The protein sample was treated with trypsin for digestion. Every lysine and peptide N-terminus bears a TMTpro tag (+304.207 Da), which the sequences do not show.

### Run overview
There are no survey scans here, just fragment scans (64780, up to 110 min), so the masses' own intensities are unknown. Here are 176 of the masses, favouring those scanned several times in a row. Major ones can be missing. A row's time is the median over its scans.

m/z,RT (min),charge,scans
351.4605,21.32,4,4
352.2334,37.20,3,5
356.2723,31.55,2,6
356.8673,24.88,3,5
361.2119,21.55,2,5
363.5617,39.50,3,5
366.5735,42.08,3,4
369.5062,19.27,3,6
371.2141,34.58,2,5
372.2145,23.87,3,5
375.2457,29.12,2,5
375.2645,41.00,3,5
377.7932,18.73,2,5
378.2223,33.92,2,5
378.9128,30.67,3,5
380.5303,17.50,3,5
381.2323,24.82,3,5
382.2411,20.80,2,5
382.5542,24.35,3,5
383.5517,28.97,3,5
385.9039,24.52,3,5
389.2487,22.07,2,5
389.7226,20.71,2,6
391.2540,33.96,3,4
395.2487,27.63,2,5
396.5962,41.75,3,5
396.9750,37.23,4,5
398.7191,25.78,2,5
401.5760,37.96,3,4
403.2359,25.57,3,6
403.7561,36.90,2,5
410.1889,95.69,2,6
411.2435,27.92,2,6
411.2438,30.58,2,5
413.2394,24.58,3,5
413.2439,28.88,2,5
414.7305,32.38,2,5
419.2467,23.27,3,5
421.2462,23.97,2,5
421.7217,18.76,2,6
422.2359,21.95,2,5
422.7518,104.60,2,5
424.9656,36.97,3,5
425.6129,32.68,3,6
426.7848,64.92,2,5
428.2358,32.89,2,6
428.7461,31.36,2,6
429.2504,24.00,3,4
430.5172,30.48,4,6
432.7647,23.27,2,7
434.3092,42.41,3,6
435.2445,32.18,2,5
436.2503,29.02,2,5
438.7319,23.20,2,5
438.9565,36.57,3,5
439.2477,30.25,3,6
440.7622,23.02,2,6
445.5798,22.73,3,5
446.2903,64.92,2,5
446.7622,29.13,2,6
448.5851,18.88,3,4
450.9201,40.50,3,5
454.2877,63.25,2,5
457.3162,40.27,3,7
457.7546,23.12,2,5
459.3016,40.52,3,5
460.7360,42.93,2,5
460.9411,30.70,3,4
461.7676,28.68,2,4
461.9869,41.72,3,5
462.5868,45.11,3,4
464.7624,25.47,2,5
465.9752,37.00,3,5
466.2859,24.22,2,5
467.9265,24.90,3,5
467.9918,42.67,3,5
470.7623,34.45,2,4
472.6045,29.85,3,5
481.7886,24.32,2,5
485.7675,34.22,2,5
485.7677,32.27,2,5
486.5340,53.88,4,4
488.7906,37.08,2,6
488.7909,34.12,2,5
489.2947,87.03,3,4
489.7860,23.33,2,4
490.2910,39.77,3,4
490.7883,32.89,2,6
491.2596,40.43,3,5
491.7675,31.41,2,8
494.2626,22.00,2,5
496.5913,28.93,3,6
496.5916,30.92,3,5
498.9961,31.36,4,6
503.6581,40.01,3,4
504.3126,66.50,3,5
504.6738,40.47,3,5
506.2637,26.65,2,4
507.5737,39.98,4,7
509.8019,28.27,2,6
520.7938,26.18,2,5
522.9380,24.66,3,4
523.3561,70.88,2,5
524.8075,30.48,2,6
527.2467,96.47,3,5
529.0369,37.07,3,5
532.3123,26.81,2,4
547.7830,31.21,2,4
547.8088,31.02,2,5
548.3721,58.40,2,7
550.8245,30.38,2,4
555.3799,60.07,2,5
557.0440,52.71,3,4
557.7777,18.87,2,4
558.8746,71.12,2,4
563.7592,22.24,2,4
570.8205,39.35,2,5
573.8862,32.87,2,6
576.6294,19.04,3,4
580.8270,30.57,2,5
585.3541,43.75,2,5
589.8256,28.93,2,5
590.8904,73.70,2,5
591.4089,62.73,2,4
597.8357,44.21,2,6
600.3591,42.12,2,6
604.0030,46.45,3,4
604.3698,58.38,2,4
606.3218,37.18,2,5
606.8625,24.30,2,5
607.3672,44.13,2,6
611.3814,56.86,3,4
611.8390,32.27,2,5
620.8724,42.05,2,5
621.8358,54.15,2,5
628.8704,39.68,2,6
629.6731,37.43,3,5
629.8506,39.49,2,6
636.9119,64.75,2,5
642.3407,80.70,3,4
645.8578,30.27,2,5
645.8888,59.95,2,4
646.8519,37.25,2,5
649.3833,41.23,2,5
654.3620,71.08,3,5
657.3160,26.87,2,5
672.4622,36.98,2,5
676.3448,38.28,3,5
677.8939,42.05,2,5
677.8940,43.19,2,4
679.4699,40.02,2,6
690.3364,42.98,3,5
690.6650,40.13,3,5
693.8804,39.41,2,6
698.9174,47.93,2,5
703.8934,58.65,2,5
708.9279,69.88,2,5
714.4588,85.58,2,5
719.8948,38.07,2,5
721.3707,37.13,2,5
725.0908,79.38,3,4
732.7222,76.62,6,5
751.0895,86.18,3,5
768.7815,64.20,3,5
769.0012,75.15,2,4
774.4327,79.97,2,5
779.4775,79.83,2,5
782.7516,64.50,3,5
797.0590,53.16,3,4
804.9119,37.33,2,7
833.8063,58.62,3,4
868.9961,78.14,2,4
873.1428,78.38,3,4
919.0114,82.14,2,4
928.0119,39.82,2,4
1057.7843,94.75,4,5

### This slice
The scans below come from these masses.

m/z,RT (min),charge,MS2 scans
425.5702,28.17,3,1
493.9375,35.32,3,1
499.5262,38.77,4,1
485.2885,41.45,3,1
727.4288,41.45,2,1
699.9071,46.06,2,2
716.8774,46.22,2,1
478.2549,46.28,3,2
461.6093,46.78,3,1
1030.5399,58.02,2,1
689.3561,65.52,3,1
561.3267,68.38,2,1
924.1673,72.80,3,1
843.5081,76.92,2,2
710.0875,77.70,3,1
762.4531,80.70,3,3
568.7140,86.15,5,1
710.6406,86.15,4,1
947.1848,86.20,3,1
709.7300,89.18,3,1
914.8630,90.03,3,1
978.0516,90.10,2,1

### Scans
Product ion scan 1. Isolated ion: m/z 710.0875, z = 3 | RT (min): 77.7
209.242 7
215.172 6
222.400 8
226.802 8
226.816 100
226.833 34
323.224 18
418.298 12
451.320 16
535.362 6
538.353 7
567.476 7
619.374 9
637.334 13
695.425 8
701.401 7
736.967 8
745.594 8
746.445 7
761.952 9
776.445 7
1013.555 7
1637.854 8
Best candidate: unassigned

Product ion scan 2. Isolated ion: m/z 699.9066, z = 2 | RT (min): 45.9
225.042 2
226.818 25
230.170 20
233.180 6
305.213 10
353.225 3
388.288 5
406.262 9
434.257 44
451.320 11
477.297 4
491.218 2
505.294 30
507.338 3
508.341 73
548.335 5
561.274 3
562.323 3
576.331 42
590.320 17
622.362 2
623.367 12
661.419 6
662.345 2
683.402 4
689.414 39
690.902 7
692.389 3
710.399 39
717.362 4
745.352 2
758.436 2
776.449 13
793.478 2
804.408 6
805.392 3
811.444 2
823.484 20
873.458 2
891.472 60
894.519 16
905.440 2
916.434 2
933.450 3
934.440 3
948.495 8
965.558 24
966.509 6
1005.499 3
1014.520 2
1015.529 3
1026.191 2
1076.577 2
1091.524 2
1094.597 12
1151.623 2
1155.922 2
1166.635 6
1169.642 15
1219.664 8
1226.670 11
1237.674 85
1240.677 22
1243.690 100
Best candidate: EAALSDGK (prob. 99%)
Peaks accounted for: 508.341: y2 | 891.472: b6 | 434.257: b1 | 576.331: b3 | 689.414: b4 | 710.399: y4 | 505.294: b2 | 965.558: y7 | 823.484: y5 | 894.519: y6 | 776.449: b5 | 623.367: y3 | 451.320: y1 | 305.213: intact tag | 406.262: a1 | 948.495: b7 | 690.902: precursor-H2O++ | 661.419: a4 | 548.335: a3 | 477.297: a2 | 692.389: y4-H2O | 758.436: b5-H2O | 873.458: b6-H2O

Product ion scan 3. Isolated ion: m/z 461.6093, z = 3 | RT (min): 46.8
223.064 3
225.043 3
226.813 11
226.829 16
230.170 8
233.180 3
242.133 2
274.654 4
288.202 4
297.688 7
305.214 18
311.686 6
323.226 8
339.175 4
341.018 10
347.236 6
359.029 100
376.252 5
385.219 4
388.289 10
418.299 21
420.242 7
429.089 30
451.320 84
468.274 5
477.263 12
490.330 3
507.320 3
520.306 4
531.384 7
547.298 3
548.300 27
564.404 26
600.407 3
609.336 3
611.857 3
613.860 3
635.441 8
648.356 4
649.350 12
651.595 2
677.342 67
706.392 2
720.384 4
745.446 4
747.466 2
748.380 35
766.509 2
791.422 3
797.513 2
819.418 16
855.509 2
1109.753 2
Best candidate: DGAEAAIK (prob. 99%)
Peaks accounted for: 451.320: y1 | 677.342: b4 | 748.380: b5 | 548.300: b3 | 564.404: y2 | 305.214: intact tag | 819.418: b6 | 477.263: b2 | 649.350: a4 | 635.441: y3 | 420.242: b1 | 520.306: a3 | 720.384: a5 | 791.422: a6

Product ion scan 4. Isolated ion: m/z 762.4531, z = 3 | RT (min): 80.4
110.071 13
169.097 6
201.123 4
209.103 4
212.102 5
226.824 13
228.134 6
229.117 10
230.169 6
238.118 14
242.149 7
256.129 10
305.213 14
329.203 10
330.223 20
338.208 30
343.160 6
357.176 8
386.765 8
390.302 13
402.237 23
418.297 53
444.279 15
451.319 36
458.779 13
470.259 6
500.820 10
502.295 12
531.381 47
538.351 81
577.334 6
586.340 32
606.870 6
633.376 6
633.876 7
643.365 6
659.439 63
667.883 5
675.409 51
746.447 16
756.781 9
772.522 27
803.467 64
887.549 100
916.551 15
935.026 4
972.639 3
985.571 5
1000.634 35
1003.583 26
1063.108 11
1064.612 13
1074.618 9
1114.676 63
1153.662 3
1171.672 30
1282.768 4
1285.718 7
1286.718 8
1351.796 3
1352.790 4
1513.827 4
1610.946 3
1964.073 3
Best candidate: IIQIDINPASIGAHSK (prob. 99%)
Peaks accounted for: 887.549: b5 | 538.351: y2 | 803.467: y5 | 659.439: b3 | 1114.676: b7 | 418.297: b1 | 675.409: y3 | 531.381: b2 | 451.319: y1 | 1000.634: b6 | 586.340: y9++ | 1171.672: y9 | 338.208: y3++ | 772.522: b4 | 1003.583: y7 | 402.237: y5++ | 746.447: y4 | 916.551: y6 | 305.213: intact tag | 238.118: int(PAS-H2O) | 390.302: a1 | 110.071: imm. H | 458.779: y6++ | 502.295: y7++ | 256.129: int(PAS) | 229.117: int(ID) | 329.203: y3-H2O++ | 756.781: precursor-NH3+++ | 1074.618: y8 | 1286.718: y10 13C | 357.176: int(QID) | 242.149: int(IQ) | 1285.718: y10 | 343.160: int(DIN) | 228.134: int(IN) | 577.334: y9-H2O++ | 169.097: int(PA) | 470.259: int(IQID) | 643.365: y10++ | 212.102: int(NP) | 985.571: y7-H2O | 1352.790: b10-H2O 13C | 1282.768: b9 | 201.123: int(SI) | 1513.827: y12 | 209.103: int(AH) | 1351.796: b10-H2O | 972.639: a6 | 1610.946: b13 | 1153.662: y9-H2O

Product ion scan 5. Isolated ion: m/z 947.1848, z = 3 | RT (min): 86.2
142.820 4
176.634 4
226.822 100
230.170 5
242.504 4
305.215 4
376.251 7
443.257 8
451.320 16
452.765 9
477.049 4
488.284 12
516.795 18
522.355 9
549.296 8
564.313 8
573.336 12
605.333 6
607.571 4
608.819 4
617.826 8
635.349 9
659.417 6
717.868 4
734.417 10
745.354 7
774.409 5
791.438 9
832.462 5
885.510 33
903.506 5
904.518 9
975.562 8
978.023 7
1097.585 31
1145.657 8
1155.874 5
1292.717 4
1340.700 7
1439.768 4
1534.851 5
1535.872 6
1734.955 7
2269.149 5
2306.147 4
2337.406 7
Best candidate: AGMAVGLAGLFIEAHPDPEHAK (prob. 99%)
Peaks accounted for: 885.510: y5 | 1097.585: y7 | 451.320: y1 | 734.417: b5 | 522.355: y2 | 791.438: b6 | 635.349: b4 | 904.518: b7 | 549.296: y7++ | 564.313: b3 | 1145.657: b10 | 617.826: y8++ | 975.562: b8 | 443.257: y5++ | 376.251: b1 | 978.023: b17++ | 659.417: y3 | 1534.851: b13 | 774.409: y11++ | 608.819: y8-H2O++ | 717.868: y10++ | 305.215: intact tag | 1292.717: b11

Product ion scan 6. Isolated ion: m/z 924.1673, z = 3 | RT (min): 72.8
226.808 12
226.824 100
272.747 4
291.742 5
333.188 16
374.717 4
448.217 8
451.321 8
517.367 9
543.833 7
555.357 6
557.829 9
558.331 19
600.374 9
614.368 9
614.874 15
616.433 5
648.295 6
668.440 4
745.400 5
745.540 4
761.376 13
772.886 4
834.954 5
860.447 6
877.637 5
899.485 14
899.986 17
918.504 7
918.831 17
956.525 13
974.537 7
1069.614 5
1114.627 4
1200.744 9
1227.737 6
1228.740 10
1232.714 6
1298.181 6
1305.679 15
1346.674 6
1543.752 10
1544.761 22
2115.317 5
Best candidate: EGTRPAVVIPTNEELVIAQ[Deamidated]DASR (prob. 90%)
Peaks accounted for: 918.831: precursor-NH3+++ 13C | 899.986: b14++ 13C | 333.188: y3 | 899.485: b14++ | 761.376: y7 | 1543.752: y14 | 614.368: b9++ | 557.829: b8++ | 448.217: y4 | 918.504: precursor-NH3+++ | 648.295: y6 | 860.447: y8 | 1227.737: b9 | 834.954: b13++ | 374.717: b4++

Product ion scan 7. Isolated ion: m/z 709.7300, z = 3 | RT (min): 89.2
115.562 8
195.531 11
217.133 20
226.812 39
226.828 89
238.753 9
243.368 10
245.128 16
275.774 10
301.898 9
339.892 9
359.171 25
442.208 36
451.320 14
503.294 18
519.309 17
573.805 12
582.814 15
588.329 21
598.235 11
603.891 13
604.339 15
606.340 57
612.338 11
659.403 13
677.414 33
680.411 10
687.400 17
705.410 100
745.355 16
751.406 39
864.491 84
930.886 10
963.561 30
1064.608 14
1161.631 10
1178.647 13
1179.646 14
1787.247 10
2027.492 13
Best candidate: VDSVPFNTVIFTNLTR (prob. 99%)
Peaks accounted for: 705.410: b4 | 864.491: y7 | 606.340: b3 | 751.406: y6 | 677.414: a4 | 963.561: y8 | 359.171: int(PFN) | 588.329: b3-H2O | 217.133: int(PF-CO) | 503.294: y4 | 519.309: b2 | 687.400: b4-H2O | 245.128: int(PF) | 604.339: y5 | 1064.608: y9 | 1179.646: y10 13C | 1178.647: y10 | 1161.631: y10-NH3

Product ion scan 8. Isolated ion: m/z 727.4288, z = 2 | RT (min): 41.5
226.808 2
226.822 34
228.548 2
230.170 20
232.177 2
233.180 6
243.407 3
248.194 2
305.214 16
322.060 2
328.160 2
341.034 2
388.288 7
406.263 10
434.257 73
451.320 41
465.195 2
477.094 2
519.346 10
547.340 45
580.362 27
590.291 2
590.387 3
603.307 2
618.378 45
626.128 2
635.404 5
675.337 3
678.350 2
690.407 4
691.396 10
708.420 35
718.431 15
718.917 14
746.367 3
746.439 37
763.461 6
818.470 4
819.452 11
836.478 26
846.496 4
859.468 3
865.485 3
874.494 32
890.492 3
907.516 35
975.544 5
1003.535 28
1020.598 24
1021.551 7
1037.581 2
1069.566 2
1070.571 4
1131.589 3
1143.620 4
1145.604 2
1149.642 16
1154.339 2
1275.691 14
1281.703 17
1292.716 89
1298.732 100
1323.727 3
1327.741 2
Best candidate: EIAQQEK (prob. 99%)
Peaks accounted for: 434.257: b1 | 618.378: b3 | 547.340: b2 | 451.320: y1 | 746.439: b4 | 907.516: y5 | 708.420: y3 | 874.494: b5 | 1003.535: b6 | 580.362: y2 | 836.478: y4 | 1020.598: y6 | 305.214: intact tag | 718.917: precursor-NH3++ | 819.452: y4-NH3 | 519.346: a2 | 691.396: y3-NH3 | 406.263: a1 | 975.544: a6 | 846.496: a5 | 690.407: y3-H2O | 818.470: y4-H2O | 890.492: y5-NH3 | 590.387: a3 | 328.160: int(AQQ)

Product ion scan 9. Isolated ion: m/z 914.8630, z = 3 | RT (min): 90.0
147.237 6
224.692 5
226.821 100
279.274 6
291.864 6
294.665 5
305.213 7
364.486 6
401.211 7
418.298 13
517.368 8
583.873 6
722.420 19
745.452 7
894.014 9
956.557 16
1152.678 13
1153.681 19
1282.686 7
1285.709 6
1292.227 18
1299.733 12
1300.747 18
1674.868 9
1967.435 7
Best candidate: LVTKDYDFPVPVFVLPER (prob. 90%)
Peaks accounted for: 1153.681: y10 13C | 722.420: b7++ | 956.557: y8 | 418.298: b1 | 1152.678: y10 | 894.014: b10++ | 517.368: b2 | 401.211: y3 | 305.213: intact tag

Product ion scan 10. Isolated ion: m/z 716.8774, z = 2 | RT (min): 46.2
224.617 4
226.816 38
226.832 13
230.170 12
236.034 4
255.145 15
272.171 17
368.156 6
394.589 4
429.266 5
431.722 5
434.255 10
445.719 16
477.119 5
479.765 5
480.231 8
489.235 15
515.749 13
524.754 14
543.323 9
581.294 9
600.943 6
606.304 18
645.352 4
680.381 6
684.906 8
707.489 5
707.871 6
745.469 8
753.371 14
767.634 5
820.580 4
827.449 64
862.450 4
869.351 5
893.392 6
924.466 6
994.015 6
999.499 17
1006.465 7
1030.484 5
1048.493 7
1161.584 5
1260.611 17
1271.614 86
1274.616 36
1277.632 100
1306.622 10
Best candidate: EGDFHSALPR (prob. 99%)
Peaks accounted for: 827.449: y7 | 606.304: b3 | 999.499: y9 | 272.171: y2 | 445.719: b5++ | 489.235: b6++ | 255.145: y2-NH3 | 524.754: b7++ | 753.371: b4 | 515.749: b7-H2O++ | 434.255: b1 | 543.323: y5 | 581.294: b8++ | 480.231: b6-H2O++ | 1048.493: b7 | 680.381: y6 | 707.871: precursor-H2O++ | 924.466: y8-H2O | 1030.484: b7-H2O | 1161.584: b8

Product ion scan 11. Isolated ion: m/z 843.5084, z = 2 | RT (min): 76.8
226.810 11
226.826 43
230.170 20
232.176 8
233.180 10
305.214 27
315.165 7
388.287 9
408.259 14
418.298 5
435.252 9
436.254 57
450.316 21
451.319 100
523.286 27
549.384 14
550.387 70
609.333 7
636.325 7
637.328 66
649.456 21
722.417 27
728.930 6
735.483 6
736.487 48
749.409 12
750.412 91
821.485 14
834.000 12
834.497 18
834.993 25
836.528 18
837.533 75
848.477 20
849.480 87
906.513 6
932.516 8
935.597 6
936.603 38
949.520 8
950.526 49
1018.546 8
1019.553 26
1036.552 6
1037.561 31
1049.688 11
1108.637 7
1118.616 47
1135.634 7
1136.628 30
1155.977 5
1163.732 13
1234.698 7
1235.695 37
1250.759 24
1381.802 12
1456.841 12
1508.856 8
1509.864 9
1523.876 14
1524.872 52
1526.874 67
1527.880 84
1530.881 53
Best candidate: MSNLVTSVVK (prob. 99%)
Peaks accounted for: 451.319: y1 | 750.412: b4 | 849.480: b5 | 837.533: y5 | 550.387: y2 | 637.328: b3 | 436.254: b1 | 950.526: b6 | 736.487: y4 | 1118.616: b8-H2O | 936.603: y6 | 1235.695: b9 | 1037.561: b7 | 1136.628: b8 | 305.214: intact tag | 523.286: b2 | 722.417: a4 | 1019.553: b7-H2O | 834.993: precursor-NH3++ | 1250.759: y9 | 649.456: y3 | 834.497: precursor-H2O++ | 408.259: a1 | 821.485: a5 | 1163.732: y8 | 1049.688: y7 | 932.516: b6-H2O | 1108.637: a8 | 315.165: int(SNL) | 609.333: a3

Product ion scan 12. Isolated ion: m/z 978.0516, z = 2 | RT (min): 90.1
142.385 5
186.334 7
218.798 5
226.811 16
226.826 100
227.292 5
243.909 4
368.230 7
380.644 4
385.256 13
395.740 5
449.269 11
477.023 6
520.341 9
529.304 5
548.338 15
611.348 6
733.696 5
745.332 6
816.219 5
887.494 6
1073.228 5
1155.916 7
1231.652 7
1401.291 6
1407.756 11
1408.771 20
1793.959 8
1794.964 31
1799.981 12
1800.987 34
Best candidate: GSVPFYLYLPEPIR (prob. 90%)
Peaks accounted for: 548.338: b3 | 385.256: y3 | 1407.756: y11 | 449.269: b2 | 520.341: a3 | 368.230: y3-NH3 | 1231.652: b8 | 887.494: y7 | 611.348: y5

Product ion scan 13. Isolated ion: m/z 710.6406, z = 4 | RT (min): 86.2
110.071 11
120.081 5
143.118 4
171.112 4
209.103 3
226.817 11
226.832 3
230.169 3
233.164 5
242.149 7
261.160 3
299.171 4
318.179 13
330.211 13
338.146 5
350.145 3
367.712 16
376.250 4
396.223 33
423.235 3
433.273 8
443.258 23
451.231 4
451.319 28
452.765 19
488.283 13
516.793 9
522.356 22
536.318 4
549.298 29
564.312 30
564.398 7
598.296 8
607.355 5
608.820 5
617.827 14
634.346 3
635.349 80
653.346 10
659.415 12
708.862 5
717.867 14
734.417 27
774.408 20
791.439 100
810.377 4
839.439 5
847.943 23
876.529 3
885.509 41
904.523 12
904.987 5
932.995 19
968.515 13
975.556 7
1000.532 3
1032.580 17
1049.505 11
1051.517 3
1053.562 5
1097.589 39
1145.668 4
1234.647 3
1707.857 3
The same neutral mass as scan 5, in a different charge state and at about the same time. Recurring here: scan 5's y3, y5, y5++, y7, y7++, y8++, y10++ and y11++.
Best candidate: AGMAVGLAGLFIEAHPDPEHAK (prob. 99%)
Peaks accounted for: 791.439: b6 | 635.349: b4 | 885.509: y5 | 1097.589: y7 | 564.312: b3 | 549.298: y7++ | 451.319: y1 | 734.417: b5 | 847.943: y12++ | 443.258: y5++ | 522.356: y2 | 774.408: y11++ | 932.995: y14++ | 1032.580: b9 | 617.827: y8++ | 717.867: y10++ | 968.515: y15++ | 318.179: int(GLF) | 330.211: y3++ | 659.415: y3 | 904.523: b7 | 110.071: imm. H | 653.346: y9++ | 433.273: b2 | 975.556: b8 | 242.149: int(GLA) | 120.081: imm. F | 1053.562: y17++ | 233.164: int(LF-CO) | 338.146: int(EAH) | 608.820: y8-H2O++ | 708.862: y10-H2O++ | 607.355: a4 | 536.318: a3 | 376.250: b1 | 143.118: int(AV-CO) | 451.231: int(IEAH) | 1145.668: b10 | 171.112: int(AV) | 299.171: int(GLAG) | 876.529: a7 | 209.103: int(AH) | 1000.532: y6 | 261.160: int(LF) | 1234.647: y8 | 350.145: int(HPD)

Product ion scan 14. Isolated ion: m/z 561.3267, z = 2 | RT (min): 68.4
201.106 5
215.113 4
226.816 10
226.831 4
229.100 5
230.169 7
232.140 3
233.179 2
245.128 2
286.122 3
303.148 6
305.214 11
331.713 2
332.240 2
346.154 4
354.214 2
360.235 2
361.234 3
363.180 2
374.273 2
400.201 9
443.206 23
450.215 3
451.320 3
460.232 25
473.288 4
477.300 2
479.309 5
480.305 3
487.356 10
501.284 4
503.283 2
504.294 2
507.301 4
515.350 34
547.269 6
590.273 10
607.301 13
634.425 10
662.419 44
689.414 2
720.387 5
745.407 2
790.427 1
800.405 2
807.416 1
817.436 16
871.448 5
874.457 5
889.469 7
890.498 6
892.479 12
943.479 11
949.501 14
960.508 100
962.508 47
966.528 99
Best candidate: PIFPMGR (prob. 99%)
Peaks accounted for: 662.419: b3 | 515.350: b2 | 460.232: y4 | 443.206: y4-NH3 | 607.301: y5 | 305.214: intact tag | 487.356: a2 | 590.273: y5-NH3 | 634.425: a3 | 720.387: y6 | 346.154: y3-NH3 | 215.113: y2-NH3 | 232.140: y2 | 286.122: int(PMG) | 363.180: y3 | 374.273: a1

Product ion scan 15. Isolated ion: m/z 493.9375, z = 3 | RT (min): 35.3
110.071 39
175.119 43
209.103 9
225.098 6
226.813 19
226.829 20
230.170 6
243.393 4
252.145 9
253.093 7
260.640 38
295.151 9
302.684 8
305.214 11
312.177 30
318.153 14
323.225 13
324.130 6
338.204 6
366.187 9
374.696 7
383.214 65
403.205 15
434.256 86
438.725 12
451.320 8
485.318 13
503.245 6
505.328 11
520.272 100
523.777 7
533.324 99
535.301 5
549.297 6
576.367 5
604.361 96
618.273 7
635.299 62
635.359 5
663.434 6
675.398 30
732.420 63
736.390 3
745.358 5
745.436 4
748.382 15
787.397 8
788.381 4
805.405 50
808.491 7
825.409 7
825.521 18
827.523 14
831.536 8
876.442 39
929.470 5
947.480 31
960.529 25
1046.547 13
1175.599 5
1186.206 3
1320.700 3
Best candidate: EVAAGLDHAHR (prob. 99%)
Peaks accounted for: 520.272: y4 | 533.324: b2 | 604.361: b3 | 434.256: b1 | 383.214: y3 | 732.420: b5 | 635.299: y5 | 805.405: y7 | 175.119: y1 | 110.071: imm. H | 876.442: y8 | 260.640: y4++ | 947.480: y9 | 312.177: y2 | 675.398: b4 | 960.529: b7 | 403.205: y7++ | 748.382: y6 | 318.153: y5++ | 1046.547: y10 | 438.725: y8++ | 305.214: intact tag | 505.328: a2 | 295.151: y2-NH3 | 366.187: y3-NH3 | 209.103: int(HA) | 787.397: y7-H2O | 374.696: y6++ | 253.093: int(DH) | 523.777: y10++ | 618.273: y5-NH3 | 225.098: int(DH-CO) | 549.297: b8++ | 503.245: y4-NH3 | 324.130: int(DHA) | 576.367: a3 | 929.470: y9-H2O | 788.381: y7-NH3

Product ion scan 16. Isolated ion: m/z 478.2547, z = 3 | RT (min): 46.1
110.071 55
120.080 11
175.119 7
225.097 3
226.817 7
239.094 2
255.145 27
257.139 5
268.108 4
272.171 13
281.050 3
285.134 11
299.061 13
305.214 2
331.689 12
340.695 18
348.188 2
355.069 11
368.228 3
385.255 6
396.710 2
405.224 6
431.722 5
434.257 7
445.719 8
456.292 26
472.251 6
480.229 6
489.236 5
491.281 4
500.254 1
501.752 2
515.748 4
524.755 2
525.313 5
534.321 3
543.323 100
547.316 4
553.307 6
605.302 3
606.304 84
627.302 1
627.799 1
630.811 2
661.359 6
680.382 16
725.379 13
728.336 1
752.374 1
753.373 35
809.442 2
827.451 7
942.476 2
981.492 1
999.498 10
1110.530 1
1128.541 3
The same neutral mass as scan 10, in a different charge state and at about the same time. The peaks in common include scan 10's b5++, b6++, b7++, y2, y5, y6, y7 and y9.
Best candidate: EGDFHSALPR (prob. 99%)
Peaks accounted for: 543.323: y5 | 606.304: b3 | 110.071: imm. H | 753.373: b4 | 255.145: y2-NH3 | 456.292: y4 | 340.695: y6++ | 680.382: y6 | 725.379: a4 | 272.171: y2 | 331.689: y6-H2O++ | 120.080: imm. F | 285.134: int(FH) | 999.498: y9 | 445.719: b5++ | 827.451: y7 | 434.257: b1 | 175.119: y1 | 385.255: y3 | 480.229: b6-H2O++ | 405.224: y7-H2O++ | 472.251: precursor-H2O+++ | 525.313: y5-H2O | 489.236: b6++ | 257.139: int(FH-CO) | 515.748: b7-H2O++ | 491.281: b2 | 225.097: int(HS) | 368.228: y3-NH3 | 942.476: y8 | 524.755: b7++ | 305.214: intact tag | 809.442: y7-H2O | 500.254: y9++ | 981.492: y9-H2O

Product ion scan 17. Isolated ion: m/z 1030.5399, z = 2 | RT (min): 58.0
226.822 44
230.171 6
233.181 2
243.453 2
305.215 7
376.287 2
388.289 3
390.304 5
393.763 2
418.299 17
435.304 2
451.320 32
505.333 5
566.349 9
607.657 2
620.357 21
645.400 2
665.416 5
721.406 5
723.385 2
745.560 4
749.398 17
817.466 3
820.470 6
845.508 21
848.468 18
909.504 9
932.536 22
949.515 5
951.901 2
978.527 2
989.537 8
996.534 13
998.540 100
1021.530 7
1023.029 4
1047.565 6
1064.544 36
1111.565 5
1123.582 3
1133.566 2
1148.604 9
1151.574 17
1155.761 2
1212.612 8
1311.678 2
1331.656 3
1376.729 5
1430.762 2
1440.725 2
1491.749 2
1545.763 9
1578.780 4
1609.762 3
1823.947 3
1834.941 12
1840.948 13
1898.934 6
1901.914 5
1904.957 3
Best candidate: LSDEVTDSPM[Oxidation]VDK (prob. 99%)
Peaks accounted for: 998.540: precursor-CH4SO++ | 1064.544: b7 | 451.320: y1 | 932.536: y6-CH4SO | 845.508: y5-CH4SO | 620.357: b3 | 848.468: b5 | 749.398: b4 | 1151.574: b8 | 418.299: b1 | 996.534: y6 | 909.504: y5 | 566.349: y2 | 1545.763: b12-CH4SO | 1212.612: y8 | 1021.530: precursor-H2O++ | 305.215: intact tag | 820.470: a5 | 1047.565: y7-CH4SO | 665.416: y3 | 505.333: b2 | 390.304: a1 | 721.406: a4 | 1376.729: y10-CH4SO | 949.515: b6 | 1111.565: y7 | 1578.780: y12-CH4SO | 1609.762: b12 | 1123.582: a8 | 1311.678: y9 | 978.527: y6-H2O | 1133.566: b8-H2O | 1491.749: y11-CH4SO | 1440.725: y10

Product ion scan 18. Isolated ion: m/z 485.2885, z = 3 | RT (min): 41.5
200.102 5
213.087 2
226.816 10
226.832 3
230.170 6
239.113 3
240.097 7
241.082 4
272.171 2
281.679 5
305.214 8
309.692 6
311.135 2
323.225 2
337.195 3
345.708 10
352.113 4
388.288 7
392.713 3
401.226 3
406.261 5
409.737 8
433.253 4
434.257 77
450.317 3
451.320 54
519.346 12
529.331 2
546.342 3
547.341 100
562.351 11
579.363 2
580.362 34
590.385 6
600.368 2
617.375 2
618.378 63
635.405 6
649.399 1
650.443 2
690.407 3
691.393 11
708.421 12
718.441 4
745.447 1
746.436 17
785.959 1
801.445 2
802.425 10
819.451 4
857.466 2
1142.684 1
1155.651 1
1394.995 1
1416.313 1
The same neutral mass as scan 8, in a different charge state and at about the same time. Shared peaks include that scan's b1, b2, b3, b4, y1, y2 and y3.
Best candidate: EIAQQEK (prob. 99%)
Peaks accounted for: 547.341: b2 | 434.257: b1 | 618.378: b3 | 451.320: y1 | 580.362: y2 | 746.436: b4 | 708.421: y3 | 519.346: a2 | 691.393: y3-NH3 | 562.351: y2-H2O | 345.708: y3-H2O++ | 409.737: y4-H2O++ | 305.214: intact tag | 590.385: a3 | 200.102: int(AQ) | 406.261: a1 | 281.679: y2-H2O++ | 819.451: y4-NH3 | 718.441: a4 | 690.407: y3-H2O | 857.466: b5-NH3 | 529.331: b2-H2O | 600.368: b3-H2O

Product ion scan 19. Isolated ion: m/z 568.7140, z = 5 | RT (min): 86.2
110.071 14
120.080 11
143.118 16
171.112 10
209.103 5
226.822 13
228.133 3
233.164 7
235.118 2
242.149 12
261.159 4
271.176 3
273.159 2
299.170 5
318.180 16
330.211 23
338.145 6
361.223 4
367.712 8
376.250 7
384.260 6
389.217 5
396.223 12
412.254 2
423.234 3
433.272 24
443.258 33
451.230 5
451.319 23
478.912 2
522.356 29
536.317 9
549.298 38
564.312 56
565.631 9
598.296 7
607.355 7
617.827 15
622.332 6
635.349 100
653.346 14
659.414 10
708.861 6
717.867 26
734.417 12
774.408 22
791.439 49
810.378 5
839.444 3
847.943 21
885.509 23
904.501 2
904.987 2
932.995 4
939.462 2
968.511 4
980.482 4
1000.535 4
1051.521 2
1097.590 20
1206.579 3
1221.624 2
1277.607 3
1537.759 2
The same neutral mass as scan 13, at another charge and at about the same time. Recurring here: scan 13's y7++, y8++, y9++, y10++, y11++, y12++, y14++ and y15++.
Best candidate: AGMAVGLAGLFIEAHPDPEHAK (prob. 99%)
Peaks accounted for: 635.349: b4 | 564.312: b3 | 791.439: b6 | 549.298: y7++ | 443.258: y5++ | 522.356: y2 | 717.867: y10++ | 433.272: b2 | 885.509: y5 | 330.211: y3++ | 451.319: y1 | 774.408: y11++ | 847.943: y12++ | 1097.590: y7 | 143.118: int(AV-CO) | 318.180: int(GLF) | 617.827: y8++ | 653.346: y9++ | 110.071: imm. H | 242.149: int(GLA) | 734.417: b5 | 120.080: imm. F | 659.414: y3 | 171.112: int(AV) | 536.317: a3 | 565.631: y12+++ | 607.355: a4 | 376.250: b1 | 233.164: int(LF-CO) | 622.332: y14+++ | 708.861: y10-H2O++ | 338.145: int(EAH) | 299.170: int(GLAG) | 451.230: int(IEAH) | 209.103: int(AH) | 389.217: int(AGLF) | 932.995: y14++ | 261.159: int(LF) | 1000.535: y6 | 968.511: y15++ | 228.133: int(AVG) | 235.118: int(HP) | 478.912: y10+++

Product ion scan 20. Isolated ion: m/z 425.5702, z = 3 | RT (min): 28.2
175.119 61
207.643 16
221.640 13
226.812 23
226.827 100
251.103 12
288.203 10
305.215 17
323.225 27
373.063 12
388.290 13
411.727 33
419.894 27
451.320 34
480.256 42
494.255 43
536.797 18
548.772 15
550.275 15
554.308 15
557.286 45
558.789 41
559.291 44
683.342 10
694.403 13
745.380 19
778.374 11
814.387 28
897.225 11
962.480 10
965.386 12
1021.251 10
Best candidate: RMEEHLR (prob. 90%)
Peaks accounted for: 175.119: y1 | 494.255: b5++ | 814.387: y6 | 419.894: precursor-NH3+++ | 305.215: intact tag | 554.308: y4 | 683.342: y5 | 288.203: y2

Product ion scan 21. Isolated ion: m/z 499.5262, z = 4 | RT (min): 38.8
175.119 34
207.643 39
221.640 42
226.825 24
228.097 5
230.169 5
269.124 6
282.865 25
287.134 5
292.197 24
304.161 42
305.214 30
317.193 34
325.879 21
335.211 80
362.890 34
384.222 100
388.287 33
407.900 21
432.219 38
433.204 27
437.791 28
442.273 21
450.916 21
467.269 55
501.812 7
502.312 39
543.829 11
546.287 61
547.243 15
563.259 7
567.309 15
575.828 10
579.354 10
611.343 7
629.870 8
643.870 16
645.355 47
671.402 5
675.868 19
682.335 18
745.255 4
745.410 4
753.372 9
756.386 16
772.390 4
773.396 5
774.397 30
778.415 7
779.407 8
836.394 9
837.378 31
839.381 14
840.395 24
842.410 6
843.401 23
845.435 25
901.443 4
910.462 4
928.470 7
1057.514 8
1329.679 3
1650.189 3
Best candidate: HKEM[Oxidation]AEVLEER (prob. 99%)
Peaks accounted for: 384.222: b4+++ | 335.211: b3+++ | 546.287: y4 | 645.355: y5 | 304.161: y2 | 221.640: b1++ | 502.312: b3++ | 175.119: y1 | 305.214: intact tag | 774.397: y6 | 437.791: b2++ | 433.204: y3 | 845.435: y7 | 292.197: b2+++ | 407.900: b5+++ | 442.273: b1 | 450.916: b6+++ | 675.868: b6++ | 756.386: y6-H2O | 575.828: b4++ | 1057.514: y9-CH4SO | 928.470: y8-CH4SO | 611.343: b5++ | 287.134: y2-NH3

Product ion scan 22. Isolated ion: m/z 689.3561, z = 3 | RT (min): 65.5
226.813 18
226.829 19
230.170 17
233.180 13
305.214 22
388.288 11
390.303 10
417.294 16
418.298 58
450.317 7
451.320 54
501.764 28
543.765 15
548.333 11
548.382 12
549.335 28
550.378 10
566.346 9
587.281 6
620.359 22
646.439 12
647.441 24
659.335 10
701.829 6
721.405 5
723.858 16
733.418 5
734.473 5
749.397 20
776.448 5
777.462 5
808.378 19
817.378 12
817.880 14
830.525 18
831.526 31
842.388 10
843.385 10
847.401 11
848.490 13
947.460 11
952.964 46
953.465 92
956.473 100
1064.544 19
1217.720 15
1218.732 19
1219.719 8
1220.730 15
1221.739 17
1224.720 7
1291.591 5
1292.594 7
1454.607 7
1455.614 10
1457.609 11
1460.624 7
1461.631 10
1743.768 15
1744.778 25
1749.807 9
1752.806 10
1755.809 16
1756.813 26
Best candidate: LSDEVTDSPMVDK and a sodium ion in place of a proton (+21.982 Da), position not fixed by the fragments (prob. 35%)
Peaks accounted for: 418.298: b1 | 451.320: y1 | 501.764: y6++ | 620.359: b3 | 305.214: intact tag | 749.397: b4 | 1064.544: b7 | 723.858: y10++ | 659.335: y9++ | 390.303: a1 | 721.405: a4

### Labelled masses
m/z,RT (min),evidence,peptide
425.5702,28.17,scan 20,RMEEHLR
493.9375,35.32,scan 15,EVAAGLDHAHR
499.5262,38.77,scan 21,HKEM[Oxidation]AEVLEER
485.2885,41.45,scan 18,EIAQQEK
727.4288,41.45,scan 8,EIAQQEK
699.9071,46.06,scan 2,EAALSDGK
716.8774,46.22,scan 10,EGDFHSALPR
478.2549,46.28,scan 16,EGDFHSALPR
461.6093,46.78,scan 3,DGAEAAIK
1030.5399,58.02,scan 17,LSDEVTDSPM[Oxidation]VDK
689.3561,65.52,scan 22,"LSDEVTDSPMVDK and a sodium ion in place of a proton (+21.982 Da), position not fixed by the fragments (only a guess)"
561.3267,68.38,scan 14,PIFPMGR
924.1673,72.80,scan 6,EGTRPAVVIPTNEELVIAQ[Deamidated]DASR
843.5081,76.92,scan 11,MSNLVTSVVK
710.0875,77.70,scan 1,unlabelled
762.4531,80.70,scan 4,IIQIDINPASIGAHSK
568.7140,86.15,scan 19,AGMAVGLAGLFIEAHPDPEHAK
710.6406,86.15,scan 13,AGMAVGLAGLFIEAHPDPEHAK
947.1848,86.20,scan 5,AGMAVGLAGLFIEAHPDPEHAK
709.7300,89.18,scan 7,VDSVPFNTVIFTNLTR
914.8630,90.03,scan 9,LVTKDYDFPVPVFVLPER
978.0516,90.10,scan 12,GSVPFYLYLPEPIR